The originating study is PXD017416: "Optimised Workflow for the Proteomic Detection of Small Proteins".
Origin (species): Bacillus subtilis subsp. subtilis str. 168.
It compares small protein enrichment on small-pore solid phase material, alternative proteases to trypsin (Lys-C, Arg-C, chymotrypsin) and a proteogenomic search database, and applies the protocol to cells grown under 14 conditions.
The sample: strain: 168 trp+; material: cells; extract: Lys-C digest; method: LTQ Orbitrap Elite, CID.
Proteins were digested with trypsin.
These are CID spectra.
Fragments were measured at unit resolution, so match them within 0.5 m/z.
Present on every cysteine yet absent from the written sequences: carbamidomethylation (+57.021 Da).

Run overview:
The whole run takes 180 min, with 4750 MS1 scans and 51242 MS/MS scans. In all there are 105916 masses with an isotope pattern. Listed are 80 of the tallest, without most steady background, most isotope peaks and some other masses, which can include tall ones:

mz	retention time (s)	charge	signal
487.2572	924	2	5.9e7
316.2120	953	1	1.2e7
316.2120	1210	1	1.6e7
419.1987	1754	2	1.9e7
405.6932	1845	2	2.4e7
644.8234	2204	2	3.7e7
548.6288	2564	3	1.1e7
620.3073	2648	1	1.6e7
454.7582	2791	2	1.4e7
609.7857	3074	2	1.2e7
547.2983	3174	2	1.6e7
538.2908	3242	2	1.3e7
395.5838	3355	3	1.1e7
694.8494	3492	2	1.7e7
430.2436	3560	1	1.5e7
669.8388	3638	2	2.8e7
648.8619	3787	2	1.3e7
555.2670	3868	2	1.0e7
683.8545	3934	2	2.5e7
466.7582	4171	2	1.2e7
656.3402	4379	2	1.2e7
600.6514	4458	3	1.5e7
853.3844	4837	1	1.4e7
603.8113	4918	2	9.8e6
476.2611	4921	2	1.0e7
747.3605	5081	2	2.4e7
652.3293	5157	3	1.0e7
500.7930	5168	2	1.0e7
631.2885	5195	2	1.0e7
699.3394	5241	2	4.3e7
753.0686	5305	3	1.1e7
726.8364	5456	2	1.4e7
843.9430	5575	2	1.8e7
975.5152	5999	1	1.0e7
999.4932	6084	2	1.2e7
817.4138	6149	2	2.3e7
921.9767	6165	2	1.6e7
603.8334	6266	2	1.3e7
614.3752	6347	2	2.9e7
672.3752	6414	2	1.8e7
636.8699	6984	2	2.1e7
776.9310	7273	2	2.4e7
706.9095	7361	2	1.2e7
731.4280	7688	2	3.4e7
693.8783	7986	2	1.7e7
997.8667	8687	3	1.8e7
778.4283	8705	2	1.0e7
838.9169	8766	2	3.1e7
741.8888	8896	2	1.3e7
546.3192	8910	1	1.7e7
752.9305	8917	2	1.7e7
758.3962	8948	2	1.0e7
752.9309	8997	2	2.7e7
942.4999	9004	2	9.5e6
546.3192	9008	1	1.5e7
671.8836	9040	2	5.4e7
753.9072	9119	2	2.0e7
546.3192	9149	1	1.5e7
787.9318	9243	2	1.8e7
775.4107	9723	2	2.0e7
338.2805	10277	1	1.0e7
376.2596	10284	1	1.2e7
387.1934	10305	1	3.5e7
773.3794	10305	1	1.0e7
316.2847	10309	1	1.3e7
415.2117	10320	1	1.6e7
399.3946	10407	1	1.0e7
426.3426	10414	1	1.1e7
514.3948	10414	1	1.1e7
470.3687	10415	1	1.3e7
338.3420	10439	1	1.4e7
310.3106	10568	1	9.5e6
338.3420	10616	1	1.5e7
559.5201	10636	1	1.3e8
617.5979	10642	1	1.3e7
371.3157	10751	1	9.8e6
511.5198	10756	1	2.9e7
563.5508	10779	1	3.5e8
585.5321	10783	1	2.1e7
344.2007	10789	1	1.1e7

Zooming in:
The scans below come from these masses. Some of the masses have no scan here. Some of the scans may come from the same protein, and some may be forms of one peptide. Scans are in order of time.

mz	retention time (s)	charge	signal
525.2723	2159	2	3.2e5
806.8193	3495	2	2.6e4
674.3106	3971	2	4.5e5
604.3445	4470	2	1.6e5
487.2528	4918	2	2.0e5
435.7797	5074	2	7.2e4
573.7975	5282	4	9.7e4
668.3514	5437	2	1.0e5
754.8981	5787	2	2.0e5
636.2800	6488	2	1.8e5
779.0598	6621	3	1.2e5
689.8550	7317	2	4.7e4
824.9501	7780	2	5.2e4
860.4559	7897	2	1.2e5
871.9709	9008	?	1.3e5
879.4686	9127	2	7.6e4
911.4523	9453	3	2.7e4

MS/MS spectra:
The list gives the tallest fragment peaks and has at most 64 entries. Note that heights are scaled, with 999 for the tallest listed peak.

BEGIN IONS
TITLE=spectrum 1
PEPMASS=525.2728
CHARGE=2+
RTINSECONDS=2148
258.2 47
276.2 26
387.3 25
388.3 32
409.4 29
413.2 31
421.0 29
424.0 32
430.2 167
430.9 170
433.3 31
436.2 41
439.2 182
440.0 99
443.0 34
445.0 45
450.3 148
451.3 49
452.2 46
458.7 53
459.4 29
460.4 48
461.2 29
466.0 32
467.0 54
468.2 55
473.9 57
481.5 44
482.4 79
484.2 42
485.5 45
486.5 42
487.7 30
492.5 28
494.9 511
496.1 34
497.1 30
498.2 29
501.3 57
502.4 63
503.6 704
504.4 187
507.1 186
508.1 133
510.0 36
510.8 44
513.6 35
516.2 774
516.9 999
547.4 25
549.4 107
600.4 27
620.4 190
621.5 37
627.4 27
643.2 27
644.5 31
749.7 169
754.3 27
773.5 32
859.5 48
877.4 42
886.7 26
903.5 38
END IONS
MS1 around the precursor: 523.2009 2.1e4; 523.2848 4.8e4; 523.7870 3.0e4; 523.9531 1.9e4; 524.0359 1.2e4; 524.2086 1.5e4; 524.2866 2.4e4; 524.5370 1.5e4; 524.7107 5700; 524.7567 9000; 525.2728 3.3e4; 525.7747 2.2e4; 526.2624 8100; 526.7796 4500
Shortlist:
  [Carbamyl]-EQEAVFRK | good
Source protein: Uncharacterized zinc protease YmfH (ymfH, O31766)
Fragment assignments:
m/z 413.2: b3-NH3
m/z 430.2: b3
m/z 433.3: y3-NH3
m/z 439.2: y7++
m/z 450.3: y3
m/z 451.3: y3 iso1
m/z 484.2: b4-NH3
m/z 501.3: b4
m/z 516.2: prec-H2O++
m/z 549.4: y4
m/z 600.4: b5
m/z 620.4: y5
m/z 621.5: y5 iso1
m/z 749.7: y6
m/z 903.5: b7

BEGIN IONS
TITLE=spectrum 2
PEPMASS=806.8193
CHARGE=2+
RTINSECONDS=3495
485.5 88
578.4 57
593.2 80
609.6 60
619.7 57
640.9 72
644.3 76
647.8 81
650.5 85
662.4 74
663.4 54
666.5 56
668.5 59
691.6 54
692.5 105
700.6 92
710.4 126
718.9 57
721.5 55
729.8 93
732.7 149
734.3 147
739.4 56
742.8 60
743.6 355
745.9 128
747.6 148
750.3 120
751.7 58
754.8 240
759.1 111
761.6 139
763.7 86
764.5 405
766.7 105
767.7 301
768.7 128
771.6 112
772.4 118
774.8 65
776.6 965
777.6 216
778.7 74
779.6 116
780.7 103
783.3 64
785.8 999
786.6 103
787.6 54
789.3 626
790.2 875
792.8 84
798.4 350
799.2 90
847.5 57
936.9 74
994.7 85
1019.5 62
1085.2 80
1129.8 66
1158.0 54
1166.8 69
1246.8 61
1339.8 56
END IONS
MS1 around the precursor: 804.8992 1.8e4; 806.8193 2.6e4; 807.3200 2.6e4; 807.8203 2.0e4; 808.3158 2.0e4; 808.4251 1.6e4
Shortlist: no reliable match

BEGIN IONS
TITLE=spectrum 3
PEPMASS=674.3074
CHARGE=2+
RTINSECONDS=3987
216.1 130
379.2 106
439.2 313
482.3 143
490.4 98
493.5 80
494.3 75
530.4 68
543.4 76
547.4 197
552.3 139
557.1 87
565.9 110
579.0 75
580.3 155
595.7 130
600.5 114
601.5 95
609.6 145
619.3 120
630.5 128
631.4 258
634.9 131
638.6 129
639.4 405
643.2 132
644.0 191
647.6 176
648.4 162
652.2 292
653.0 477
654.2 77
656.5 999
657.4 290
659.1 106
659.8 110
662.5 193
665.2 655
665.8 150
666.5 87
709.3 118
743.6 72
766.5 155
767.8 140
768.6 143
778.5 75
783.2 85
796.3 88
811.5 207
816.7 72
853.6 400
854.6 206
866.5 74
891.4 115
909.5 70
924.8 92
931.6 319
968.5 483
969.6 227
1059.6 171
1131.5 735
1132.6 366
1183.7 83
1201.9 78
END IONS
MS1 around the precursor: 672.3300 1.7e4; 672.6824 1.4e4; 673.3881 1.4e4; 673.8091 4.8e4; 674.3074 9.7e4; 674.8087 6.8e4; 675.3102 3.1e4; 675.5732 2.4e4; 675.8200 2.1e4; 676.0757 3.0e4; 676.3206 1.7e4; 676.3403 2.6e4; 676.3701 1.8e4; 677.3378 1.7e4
Shortlist:
  [Carbamyl]-SSAQYESLYEK | fair
Source protein: Uncharacterized zinc protease YmfH (ymfH, O31766), if the peptide is right
Fragment assignments:
m/z 439.2: y3
m/z 530.4: y8++
m/z 552.3: y4
m/z 565.9: y9++
m/z 580.3: b5
m/z 639.4: y5
m/z 665.2: prec-H2O++
m/z 709.3: b6
m/z 768.6: y6
m/z 778.5: b7-H2O
m/z 796.3: b7
m/z 891.4: b8-H2O
m/z 909.5: b8
m/z 931.6: y7
m/z 1059.6: y8

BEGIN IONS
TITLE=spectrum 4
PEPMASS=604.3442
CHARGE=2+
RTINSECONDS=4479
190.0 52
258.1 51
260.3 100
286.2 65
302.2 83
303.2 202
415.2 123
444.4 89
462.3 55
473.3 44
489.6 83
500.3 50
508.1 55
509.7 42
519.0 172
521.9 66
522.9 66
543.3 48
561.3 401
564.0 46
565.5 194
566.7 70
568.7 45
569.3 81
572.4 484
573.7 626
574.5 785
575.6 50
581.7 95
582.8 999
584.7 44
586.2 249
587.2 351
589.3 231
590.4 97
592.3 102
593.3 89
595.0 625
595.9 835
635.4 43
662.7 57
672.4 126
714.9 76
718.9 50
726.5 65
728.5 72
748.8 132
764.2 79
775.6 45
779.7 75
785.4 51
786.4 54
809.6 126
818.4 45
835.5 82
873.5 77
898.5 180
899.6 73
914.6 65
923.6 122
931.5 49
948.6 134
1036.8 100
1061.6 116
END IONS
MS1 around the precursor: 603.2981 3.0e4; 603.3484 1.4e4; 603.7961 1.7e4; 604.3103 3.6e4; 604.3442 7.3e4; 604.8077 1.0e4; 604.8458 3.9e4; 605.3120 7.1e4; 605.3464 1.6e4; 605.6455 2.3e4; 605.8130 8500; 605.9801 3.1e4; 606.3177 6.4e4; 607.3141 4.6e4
Shortlist:
  [Carbamyl]-QLNHVEAIIK | good
Source protein: Signal recognition particle protein (ffh, P37105)
Fragment assignments:
m/z 260.3: y2
m/z 444.4: y4
m/z 462.3: y8++
m/z 519.0: y9++
m/z 595.0: prec-H2O++
m/z 635.4: b5
m/z 672.4: y6
m/z 809.6: y7
m/z 818.4: b7-NH3
m/z 835.5: b7
m/z 923.6: y8
m/z 931.5: b8-NH3
m/z 948.6: b8
m/z 1036.8: y9
m/z 1061.6: b9

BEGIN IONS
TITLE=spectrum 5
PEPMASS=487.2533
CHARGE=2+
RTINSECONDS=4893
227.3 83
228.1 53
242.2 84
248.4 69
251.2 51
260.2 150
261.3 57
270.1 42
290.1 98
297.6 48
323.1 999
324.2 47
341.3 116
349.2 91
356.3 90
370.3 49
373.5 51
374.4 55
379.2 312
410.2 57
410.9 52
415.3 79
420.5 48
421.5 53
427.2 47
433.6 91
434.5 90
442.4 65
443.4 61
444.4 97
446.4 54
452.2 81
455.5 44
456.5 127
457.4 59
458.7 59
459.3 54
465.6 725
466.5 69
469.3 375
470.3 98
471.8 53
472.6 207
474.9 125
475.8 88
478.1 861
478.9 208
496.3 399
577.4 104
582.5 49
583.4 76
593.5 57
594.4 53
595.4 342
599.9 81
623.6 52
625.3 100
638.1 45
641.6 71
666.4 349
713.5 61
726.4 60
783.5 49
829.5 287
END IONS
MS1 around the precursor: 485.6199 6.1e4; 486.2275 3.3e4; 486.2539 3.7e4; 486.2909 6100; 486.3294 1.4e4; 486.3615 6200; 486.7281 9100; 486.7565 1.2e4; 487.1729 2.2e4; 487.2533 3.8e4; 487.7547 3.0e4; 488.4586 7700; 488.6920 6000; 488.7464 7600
Shortlist:
  [Carbamyl]-TYAVFTTK | good
Source protein: Uncharacterized zinc protease YmfH (ymfH, O31766)
Fragment assignments:
m/z 290.1: b2-H2O
m/z 349.2: y3
m/z 379.2: b3
m/z 415.3: y7++
m/z 478.1: prec-H2O++
m/z 496.3: y4
m/z 577.4: y5-H2O
m/z 595.4: y5
m/z 625.3: b5
m/z 666.4: y6
m/z 726.4: b6
m/z 829.5: y7

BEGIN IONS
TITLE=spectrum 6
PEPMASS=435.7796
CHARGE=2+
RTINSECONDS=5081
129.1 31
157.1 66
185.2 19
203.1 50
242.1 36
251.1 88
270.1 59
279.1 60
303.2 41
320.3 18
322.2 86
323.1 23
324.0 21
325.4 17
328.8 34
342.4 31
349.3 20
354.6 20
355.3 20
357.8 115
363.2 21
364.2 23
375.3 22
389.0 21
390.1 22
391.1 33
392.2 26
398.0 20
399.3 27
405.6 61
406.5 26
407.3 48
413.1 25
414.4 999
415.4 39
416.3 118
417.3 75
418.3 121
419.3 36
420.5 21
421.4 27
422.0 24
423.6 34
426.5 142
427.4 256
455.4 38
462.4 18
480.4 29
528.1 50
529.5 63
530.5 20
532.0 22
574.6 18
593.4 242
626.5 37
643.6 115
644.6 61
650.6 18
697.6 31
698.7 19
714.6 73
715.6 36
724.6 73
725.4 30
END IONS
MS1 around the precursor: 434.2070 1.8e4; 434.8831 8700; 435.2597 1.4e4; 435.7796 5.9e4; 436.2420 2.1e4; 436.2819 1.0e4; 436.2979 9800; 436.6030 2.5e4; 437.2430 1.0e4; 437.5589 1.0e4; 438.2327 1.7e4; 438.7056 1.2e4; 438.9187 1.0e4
Shortlist:
  [Carbamyl]-LANLLRK | good
Source protein: Signal recognition particle protein (ffh, P37105)
Fragment assignments:
m/z 322.2: y5++
m/z 342.4: b3
m/z 357.8: y6++
m/z 399.3: y3-NH3
m/z 416.3: y3
m/z 455.4: b4
m/z 529.5: y4
m/z 530.5: y4 iso1
m/z 626.5: y5-NH3
m/z 643.6: y5
m/z 644.6: y5 iso1
m/z 714.6: y6
m/z 715.6: y6 iso1
m/z 724.6: b6
m/z 725.4: b6 iso1

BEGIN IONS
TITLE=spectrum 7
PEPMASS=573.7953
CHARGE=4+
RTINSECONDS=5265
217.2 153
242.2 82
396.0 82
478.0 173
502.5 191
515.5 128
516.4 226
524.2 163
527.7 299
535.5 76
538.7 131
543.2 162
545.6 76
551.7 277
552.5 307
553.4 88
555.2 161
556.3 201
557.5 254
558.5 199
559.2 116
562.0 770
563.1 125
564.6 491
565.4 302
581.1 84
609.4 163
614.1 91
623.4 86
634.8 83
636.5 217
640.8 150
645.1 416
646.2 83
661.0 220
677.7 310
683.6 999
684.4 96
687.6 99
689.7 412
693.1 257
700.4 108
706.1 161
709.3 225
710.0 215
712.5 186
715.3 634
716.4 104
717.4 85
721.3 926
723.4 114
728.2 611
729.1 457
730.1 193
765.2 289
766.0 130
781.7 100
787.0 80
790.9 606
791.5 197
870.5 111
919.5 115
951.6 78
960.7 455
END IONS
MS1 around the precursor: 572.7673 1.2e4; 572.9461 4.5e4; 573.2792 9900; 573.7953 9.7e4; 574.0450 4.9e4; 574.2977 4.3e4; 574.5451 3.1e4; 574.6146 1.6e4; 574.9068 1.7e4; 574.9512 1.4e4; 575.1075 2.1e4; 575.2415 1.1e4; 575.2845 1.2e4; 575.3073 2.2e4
Shortlist:
  MIKPIEYEQLQETLYHEK | firm
Source protein: Uncharacterized zinc protease YmfH (ymfH, O31766)
Fragment assignments:
m/z 217.2: a2
m/z 565.4: b5-H2O
m/z 581.1: y9++
m/z 623.4: b10++
m/z 645.1: y10++
m/z 683.6: y16+++
m/z 687.6: b11++
m/z 709.3: y11++
m/z 712.5: b6
m/z 721.3: y17+++
m/z 790.9: y12++
m/z 919.5: y7
m/z 951.6: y15-H2O++
m/z 960.7: y15++

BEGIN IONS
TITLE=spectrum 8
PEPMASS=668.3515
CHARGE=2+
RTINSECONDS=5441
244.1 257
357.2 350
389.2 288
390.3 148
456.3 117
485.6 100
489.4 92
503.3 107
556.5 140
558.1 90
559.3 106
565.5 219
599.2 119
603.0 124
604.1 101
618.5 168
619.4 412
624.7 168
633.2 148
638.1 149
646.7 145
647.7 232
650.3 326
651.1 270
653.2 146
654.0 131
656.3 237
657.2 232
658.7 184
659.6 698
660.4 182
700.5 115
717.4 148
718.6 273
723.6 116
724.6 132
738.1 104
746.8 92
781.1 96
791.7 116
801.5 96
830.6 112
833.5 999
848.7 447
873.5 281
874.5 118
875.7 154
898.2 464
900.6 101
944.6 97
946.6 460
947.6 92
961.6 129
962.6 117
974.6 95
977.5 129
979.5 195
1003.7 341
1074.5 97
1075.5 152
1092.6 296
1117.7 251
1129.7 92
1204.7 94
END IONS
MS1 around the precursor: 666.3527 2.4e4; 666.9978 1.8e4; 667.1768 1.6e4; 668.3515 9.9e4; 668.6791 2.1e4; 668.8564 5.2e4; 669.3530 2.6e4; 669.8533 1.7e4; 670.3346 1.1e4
Shortlist:
  MSNGLDVYVLPK | firm
Source protein: Uncharacterized zinc protease YmfH (ymfH, O31766)
Fragment assignments:
m/z 244.1: y2
m/z 357.2: y3
m/z 456.3: y4
m/z 503.3: b5
m/z 559.3: y10++
m/z 603.0: y11++
m/z 619.4: y5
m/z 659.6: prec-H2O++
m/z 717.4: b7
m/z 718.6: y6
m/z 833.5: y7
m/z 946.6: y8
m/z 947.6: y8 iso1
m/z 961.6: b9-H2O
m/z 979.5: b9
m/z 1003.7: y9
m/z 1074.5: b10-H2O
m/z 1075.5: b10-NH3
m/z 1092.6: b10
m/z 1117.7: y10
m/z 1204.7: y11

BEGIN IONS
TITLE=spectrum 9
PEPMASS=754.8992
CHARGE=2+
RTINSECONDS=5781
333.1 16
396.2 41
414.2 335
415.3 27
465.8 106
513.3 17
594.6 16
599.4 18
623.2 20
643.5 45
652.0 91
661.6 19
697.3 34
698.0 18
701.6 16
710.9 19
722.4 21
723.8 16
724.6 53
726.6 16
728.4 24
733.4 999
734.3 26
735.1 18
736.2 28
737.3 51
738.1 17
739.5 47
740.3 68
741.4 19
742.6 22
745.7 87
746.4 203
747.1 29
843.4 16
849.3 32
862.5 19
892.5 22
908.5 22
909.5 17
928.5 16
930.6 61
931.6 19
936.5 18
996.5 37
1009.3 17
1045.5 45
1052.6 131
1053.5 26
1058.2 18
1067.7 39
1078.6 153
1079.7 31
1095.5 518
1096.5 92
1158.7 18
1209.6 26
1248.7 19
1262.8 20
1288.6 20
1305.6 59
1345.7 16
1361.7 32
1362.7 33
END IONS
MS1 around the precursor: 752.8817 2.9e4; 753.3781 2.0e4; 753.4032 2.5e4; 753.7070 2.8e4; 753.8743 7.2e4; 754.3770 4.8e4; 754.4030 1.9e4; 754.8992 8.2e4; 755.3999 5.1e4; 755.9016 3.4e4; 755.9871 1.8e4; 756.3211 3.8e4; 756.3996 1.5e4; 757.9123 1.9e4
Shortlist:
  [Carbamyl]-YGSIDNRFVPLGK | good
Source protein: Uncharacterized zinc protease YmfH (ymfH, O31766)
Fragment assignments:
m/z 396.2: y4-H2O
m/z 414.2: y4
m/z 415.3: y4 iso1
m/z 465.8: y8++
m/z 513.3: y5
m/z 652.0: y12++
m/z 745.7: prec-H2O++
m/z 849.3: b7
m/z 930.6: y8
m/z 931.6: y8 iso1
m/z 996.5: b8
m/z 1045.5: y9
m/z 1078.6: b9-NH3
m/z 1079.7: b9-NH3 iso1
m/z 1095.5: b9
m/z 1096.5: b9 iso1
m/z 1288.6: b11-NH3
m/z 1305.6: b11
m/z 1362.7: b12

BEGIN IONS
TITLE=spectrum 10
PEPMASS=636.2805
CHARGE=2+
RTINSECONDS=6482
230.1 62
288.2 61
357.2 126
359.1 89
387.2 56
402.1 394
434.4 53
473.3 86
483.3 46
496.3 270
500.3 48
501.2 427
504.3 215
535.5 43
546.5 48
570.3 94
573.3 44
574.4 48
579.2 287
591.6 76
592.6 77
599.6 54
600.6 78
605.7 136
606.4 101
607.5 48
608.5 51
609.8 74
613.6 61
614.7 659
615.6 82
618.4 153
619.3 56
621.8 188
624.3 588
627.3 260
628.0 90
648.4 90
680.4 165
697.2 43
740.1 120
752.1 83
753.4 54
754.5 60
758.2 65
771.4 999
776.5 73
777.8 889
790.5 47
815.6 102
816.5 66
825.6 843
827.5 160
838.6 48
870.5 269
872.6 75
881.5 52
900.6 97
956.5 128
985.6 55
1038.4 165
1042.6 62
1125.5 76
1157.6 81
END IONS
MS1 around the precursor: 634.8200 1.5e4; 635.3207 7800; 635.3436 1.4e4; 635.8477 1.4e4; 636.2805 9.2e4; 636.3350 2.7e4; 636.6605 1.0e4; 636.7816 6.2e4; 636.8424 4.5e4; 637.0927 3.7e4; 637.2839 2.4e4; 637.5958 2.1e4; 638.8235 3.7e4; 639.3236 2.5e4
Shortlist:
  [Carbamyl]-ADGDVFQDFSK | good
Source protein: Uncharacterized zinc protease YmfH (ymfH, O31766)
Fragment assignments:
m/z 230.1: b2
m/z 402.1: b4
m/z 483.3: b5-H2O
m/z 496.3: y4
m/z 501.2: b5
m/z 570.3: y10-H2O++
m/z 606.4: y5-H2O
m/z 607.5: y5-H2O iso1
m/z 624.3: y5
m/z 627.3: prec-H2O++
m/z 648.4: b6
m/z 753.4: y6-H2O
m/z 771.4: y6
m/z 870.5: y7
m/z 985.6: y8
m/z 1038.4: b9
m/z 1042.6: y9
m/z 1125.5: b10
m/z 1157.6: y10

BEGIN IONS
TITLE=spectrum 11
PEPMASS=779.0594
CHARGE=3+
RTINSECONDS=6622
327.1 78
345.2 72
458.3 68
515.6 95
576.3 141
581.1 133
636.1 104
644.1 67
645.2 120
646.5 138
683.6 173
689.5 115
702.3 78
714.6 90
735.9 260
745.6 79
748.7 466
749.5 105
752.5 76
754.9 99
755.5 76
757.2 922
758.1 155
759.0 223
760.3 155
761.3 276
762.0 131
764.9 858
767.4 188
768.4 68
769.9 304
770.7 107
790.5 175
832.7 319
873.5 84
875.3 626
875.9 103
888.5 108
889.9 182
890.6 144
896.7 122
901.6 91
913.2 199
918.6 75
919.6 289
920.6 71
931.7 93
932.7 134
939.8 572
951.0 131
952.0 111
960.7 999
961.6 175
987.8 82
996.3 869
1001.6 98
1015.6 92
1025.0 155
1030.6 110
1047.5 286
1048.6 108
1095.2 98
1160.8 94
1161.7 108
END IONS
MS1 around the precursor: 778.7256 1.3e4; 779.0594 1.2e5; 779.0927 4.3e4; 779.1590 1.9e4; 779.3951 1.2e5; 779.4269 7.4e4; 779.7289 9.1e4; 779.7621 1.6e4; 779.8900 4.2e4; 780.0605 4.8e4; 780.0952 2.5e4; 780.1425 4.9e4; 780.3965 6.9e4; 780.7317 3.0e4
Relative to scan 7, this peptide measures about 43.00 Da heavier. The peaks in common include scan 7's y7, y9++, y15++ and y16+++. Shifted by that mass: scan 7's b6 to 755.5.
Shortlist:
  [Carbamyl]-MIKPIEYEQLQETLYHEK | fair
Source protein: Uncharacterized zinc protease YmfH (ymfH, O31766), if the peptide is right
Fragment assignments:
m/z 345.2: y5++
m/z 576.3: y4
m/z 581.1: y9++
m/z 645.2: y10++ or b10++
m/z 683.6: y16+++
m/z 689.5: y5
m/z 755.5: b6
m/z 790.5: y6
m/z 918.6: b7
m/z 919.6: y7
m/z 920.6: y7 iso1
m/z 960.7: y15++
m/z 1030.6: b16++
m/z 1047.5: y8 or b8
m/z 1095.2: b17++

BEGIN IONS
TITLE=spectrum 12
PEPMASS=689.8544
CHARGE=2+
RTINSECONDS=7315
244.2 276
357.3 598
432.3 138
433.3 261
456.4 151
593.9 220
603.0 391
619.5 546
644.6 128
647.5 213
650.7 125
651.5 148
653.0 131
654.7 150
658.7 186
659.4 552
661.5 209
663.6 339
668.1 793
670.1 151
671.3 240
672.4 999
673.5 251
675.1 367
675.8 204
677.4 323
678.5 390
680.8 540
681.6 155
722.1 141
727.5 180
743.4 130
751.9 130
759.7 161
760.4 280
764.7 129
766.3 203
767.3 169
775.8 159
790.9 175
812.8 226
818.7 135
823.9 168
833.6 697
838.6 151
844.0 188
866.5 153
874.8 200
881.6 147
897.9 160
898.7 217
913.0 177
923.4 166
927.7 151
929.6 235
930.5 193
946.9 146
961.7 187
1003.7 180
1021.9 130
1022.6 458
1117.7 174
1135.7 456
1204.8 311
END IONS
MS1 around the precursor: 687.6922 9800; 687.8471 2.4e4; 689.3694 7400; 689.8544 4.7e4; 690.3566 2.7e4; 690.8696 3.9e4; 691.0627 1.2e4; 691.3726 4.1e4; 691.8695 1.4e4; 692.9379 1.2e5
Compared with scan 8, this peptide measures about 43.01 Da heavier. Shared peaks include that scan's y3, y4, y5, y7, y9, y10, y11 and y11++. Moved by the same mass: scan 8's b7 to 760.4, b9 to 1022.6, b10 to 1135.7.
Shortlist:
  [Carbamyl]-MSNGLDVYVLPK | good
Source protein: Uncharacterized zinc protease YmfH (ymfH, O31766)
Fragment assignments:
m/z 244.2: b2-H2O or y2
m/z 357.3: y3
m/z 433.3: b4
m/z 456.4: y4
m/z 603.0: y11++
m/z 619.5: y5
m/z 661.5: b6
m/z 680.8: prec-H2O++
m/z 743.4: b7-NH3
m/z 760.4: b7
m/z 833.6: y7
m/z 923.4: b8
m/z 1003.7: y9
m/z 1022.6: b9
m/z 1117.7: y10
m/z 1135.7: b10
m/z 1204.8: y11

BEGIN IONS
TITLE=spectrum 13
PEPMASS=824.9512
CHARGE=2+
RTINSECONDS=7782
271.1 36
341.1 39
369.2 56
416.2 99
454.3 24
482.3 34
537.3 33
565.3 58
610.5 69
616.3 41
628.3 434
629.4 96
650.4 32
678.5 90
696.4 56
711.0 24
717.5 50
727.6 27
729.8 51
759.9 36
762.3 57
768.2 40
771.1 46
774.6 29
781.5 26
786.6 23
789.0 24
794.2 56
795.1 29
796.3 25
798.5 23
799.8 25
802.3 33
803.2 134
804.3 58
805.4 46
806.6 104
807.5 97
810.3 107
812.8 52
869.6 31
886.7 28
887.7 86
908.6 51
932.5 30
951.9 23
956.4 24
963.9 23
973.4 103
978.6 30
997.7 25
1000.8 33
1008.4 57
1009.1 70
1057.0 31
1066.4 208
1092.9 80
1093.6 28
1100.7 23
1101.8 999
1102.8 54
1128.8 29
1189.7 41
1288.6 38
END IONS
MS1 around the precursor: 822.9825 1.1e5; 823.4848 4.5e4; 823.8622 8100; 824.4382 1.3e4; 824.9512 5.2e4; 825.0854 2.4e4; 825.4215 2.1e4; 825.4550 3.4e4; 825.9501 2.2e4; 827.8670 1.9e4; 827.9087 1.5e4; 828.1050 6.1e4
Shortlist:
  [Carbamyl]-SFNEQLGLTGVVLTK | tentative
Source protein: Signal recognition particle protein (ffh, P37105), if the peptide is right
Fragment assignments:
m/z 416.2: y8++
m/z 616.3: y6
m/z 717.5: y7
m/z 762.3: b6
m/z 802.3: b7-NH3
m/z 869.6: y9-H2O
m/z 887.7: y9
m/z 932.5: b8
m/z 1000.8: y10
m/z 1128.8: y11
m/z 1189.7: b11
m/z 1288.6: b12

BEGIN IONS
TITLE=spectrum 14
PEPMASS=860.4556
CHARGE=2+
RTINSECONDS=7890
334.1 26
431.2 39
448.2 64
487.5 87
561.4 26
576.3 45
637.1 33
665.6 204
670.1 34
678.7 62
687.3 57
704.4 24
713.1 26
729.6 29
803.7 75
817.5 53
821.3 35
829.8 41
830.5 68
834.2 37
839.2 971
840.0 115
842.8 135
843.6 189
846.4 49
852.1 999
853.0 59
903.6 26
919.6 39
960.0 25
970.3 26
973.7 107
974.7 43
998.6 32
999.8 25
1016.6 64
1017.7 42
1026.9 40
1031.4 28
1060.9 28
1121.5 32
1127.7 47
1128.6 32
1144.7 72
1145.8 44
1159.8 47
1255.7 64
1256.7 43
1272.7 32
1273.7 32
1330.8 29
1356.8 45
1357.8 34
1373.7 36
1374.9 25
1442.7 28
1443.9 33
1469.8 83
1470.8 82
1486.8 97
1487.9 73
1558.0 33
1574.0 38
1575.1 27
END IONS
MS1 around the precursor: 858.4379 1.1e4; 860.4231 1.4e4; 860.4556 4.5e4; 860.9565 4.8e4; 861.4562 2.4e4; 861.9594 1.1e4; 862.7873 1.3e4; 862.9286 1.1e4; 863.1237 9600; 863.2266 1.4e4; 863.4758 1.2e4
Shortlist:
  [Carbamyl]-AFEGLADRLQQTISK | good
Source protein: Signal recognition particle protein (ffh, P37105)
Fragment assignments:
m/z 487.5: y8++
m/z 561.4: b5
m/z 576.3: y5
m/z 665.6: y12++
m/z 704.4: y6
m/z 803.7: y14++
m/z 817.5: y7
m/z 903.6: b8
m/z 973.7: y8
m/z 974.7: y8 iso1
m/z 998.6: b9-H2O
m/z 999.8: b9-H2O iso1
m/z 1016.6: b9
m/z 1017.7: b9 iso1
m/z 1127.7: b10-NH3
m/z 1128.6: b10-NH3 iso1
m/z 1144.7: b10
m/z 1145.8: b10 iso1
m/z 1159.8: y10
m/z 1356.8: b12-NH3
m/z 1357.8: b12-NH3 iso1
m/z 1373.7: b12
m/z 1374.9: b12 iso1
m/z 1469.8: b13-NH3
m/z 1470.8: b13-NH3 iso1
m/z 1486.8: b13
m/z 1487.9: b13 iso1
m/z 1574.0: b14
m/z 1575.1: b14 iso1

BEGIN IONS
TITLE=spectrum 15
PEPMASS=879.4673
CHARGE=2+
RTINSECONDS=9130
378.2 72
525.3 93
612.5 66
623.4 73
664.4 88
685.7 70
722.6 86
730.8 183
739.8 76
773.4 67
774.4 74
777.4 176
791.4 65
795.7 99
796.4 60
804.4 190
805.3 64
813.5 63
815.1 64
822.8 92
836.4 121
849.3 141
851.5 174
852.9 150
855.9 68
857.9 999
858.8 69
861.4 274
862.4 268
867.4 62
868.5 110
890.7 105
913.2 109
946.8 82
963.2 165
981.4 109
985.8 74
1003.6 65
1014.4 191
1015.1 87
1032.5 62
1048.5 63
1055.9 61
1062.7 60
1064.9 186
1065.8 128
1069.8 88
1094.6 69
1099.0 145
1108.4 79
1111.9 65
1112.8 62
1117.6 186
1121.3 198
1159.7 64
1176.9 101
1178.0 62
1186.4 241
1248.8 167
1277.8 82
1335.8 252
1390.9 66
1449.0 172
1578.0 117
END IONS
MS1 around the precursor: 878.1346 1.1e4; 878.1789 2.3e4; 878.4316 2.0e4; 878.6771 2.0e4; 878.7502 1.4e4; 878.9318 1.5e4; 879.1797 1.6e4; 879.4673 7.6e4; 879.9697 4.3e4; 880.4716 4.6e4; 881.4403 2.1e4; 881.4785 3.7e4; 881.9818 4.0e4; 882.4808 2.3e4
Shortlist:
  [Carbamyl]-HELSMNLLLEALFGK | good
Source protein: Uncharacterized zinc protease YmfH (ymfH, O31766)
Fragment assignments:
m/z 612.5: b10++
m/z 623.4: b5-H2O
m/z 664.4: y6
m/z 777.4: y7
m/z 851.5: b7-NH3
m/z 868.5: b7
m/z 890.7: y8
m/z 981.4: b8
m/z 985.8: y9-H2O
m/z 1003.6: y9
m/z 1094.6: b9
m/z 1117.6: y10
m/z 1248.8: y11
m/z 1277.8: b11-NH3
m/z 1335.8: y12
m/z 1390.9: b12-NH3
m/z 1449.0: y13
m/z 1578.0: y14

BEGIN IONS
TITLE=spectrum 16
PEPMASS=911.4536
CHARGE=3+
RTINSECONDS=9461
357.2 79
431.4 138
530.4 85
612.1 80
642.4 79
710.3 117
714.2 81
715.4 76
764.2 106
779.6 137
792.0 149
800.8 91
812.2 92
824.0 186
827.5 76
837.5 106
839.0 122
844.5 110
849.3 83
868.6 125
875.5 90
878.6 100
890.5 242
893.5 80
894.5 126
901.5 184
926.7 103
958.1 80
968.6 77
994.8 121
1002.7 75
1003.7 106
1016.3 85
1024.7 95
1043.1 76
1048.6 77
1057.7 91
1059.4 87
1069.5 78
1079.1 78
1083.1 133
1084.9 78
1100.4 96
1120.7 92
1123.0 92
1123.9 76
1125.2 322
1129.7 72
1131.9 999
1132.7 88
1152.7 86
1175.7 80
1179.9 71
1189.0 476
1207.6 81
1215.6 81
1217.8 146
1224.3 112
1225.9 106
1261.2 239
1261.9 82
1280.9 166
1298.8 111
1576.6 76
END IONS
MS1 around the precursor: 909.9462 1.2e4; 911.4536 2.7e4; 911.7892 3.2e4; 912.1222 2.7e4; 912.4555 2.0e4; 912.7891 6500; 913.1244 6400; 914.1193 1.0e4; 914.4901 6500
Shortlist:
  [Carbamyl]-EIANPEEIFLVVDSMTGQDAVNVAK | good
Source protein: Signal recognition particle protein (ffh, P37105)
Fragment assignments:
m/z 357.2: b3
m/z 431.4: y4
m/z 530.4: y5
m/z 800.8: b14++
m/z 824.0: y16++
m/z 827.5: y8-NH3
m/z 844.5: y8
m/z 901.5: y9
m/z 1002.7: y10
m/z 1057.7: b19-H2O++
m/z 1069.5: b9-NH3
m/z 1083.1: y20++
m/z 1131.9: y21++
m/z 1179.9: y22-H2O++
m/z 1189.0: y22++
m/z 1224.3: y23++
m/z 1280.9: y24++
m/z 1298.8: b11

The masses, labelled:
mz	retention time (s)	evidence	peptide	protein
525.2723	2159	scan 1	[Carbamyl]-EQEAVFRK	ymfH
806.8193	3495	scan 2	unassigned	-
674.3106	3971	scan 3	[Carbamyl]-SSAQYESLYEK (uncertain)	ymfH, if the peptide is right
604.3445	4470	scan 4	[Carbamyl]-QLNHVEAIIK	ffh
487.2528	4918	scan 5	[Carbamyl]-TYAVFTTK	ymfH
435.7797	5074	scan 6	[Carbamyl]-LANLLRK	ffh
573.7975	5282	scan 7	MIKPIEYEQLQETLYHEK	ymfH
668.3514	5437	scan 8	MSNGLDVYVLPK	ymfH
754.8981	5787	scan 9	[Carbamyl]-YGSIDNRFVPLGK	ymfH
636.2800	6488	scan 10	[Carbamyl]-ADGDVFQDFSK	ymfH
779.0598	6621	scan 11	[Carbamyl]-MIKPIEYEQLQETLYHEK (uncertain)	ymfH, if the peptide is right
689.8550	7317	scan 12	[Carbamyl]-MSNGLDVYVLPK	ymfH
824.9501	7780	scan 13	[Carbamyl]-SFNEQLGLTGVVLTK (only a guess)	ffh, if the peptide is right
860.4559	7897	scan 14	[Carbamyl]-AFEGLADRLQQTISK	ffh
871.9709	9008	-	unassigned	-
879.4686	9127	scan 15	[Carbamyl]-HELSMNLLLEALFGK	ymfH
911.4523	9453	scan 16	[Carbamyl]-EIANPEEIFLVVDSMTGQDAVNVAK	ffh

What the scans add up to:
- Scans 1, 5, 7, 8, 9, 10, 12 and 15: 7 peptides of Uncharacterized zinc protease YmfH (ymfH, O31766). These scans cover residues 1-30, 36-56, 78-88, 240-247 and 279-293 of its 428 residues. Scans 3 and 11 may belong here too.
- Scans 4, 6, 14 and 16: 4 peptides of Signal recognition particle protein (ffh, P37105). These scans cover residues 2-16, 121-127, 211-235 and 372-381 of its 446 residues. Scan 13 may belong here too.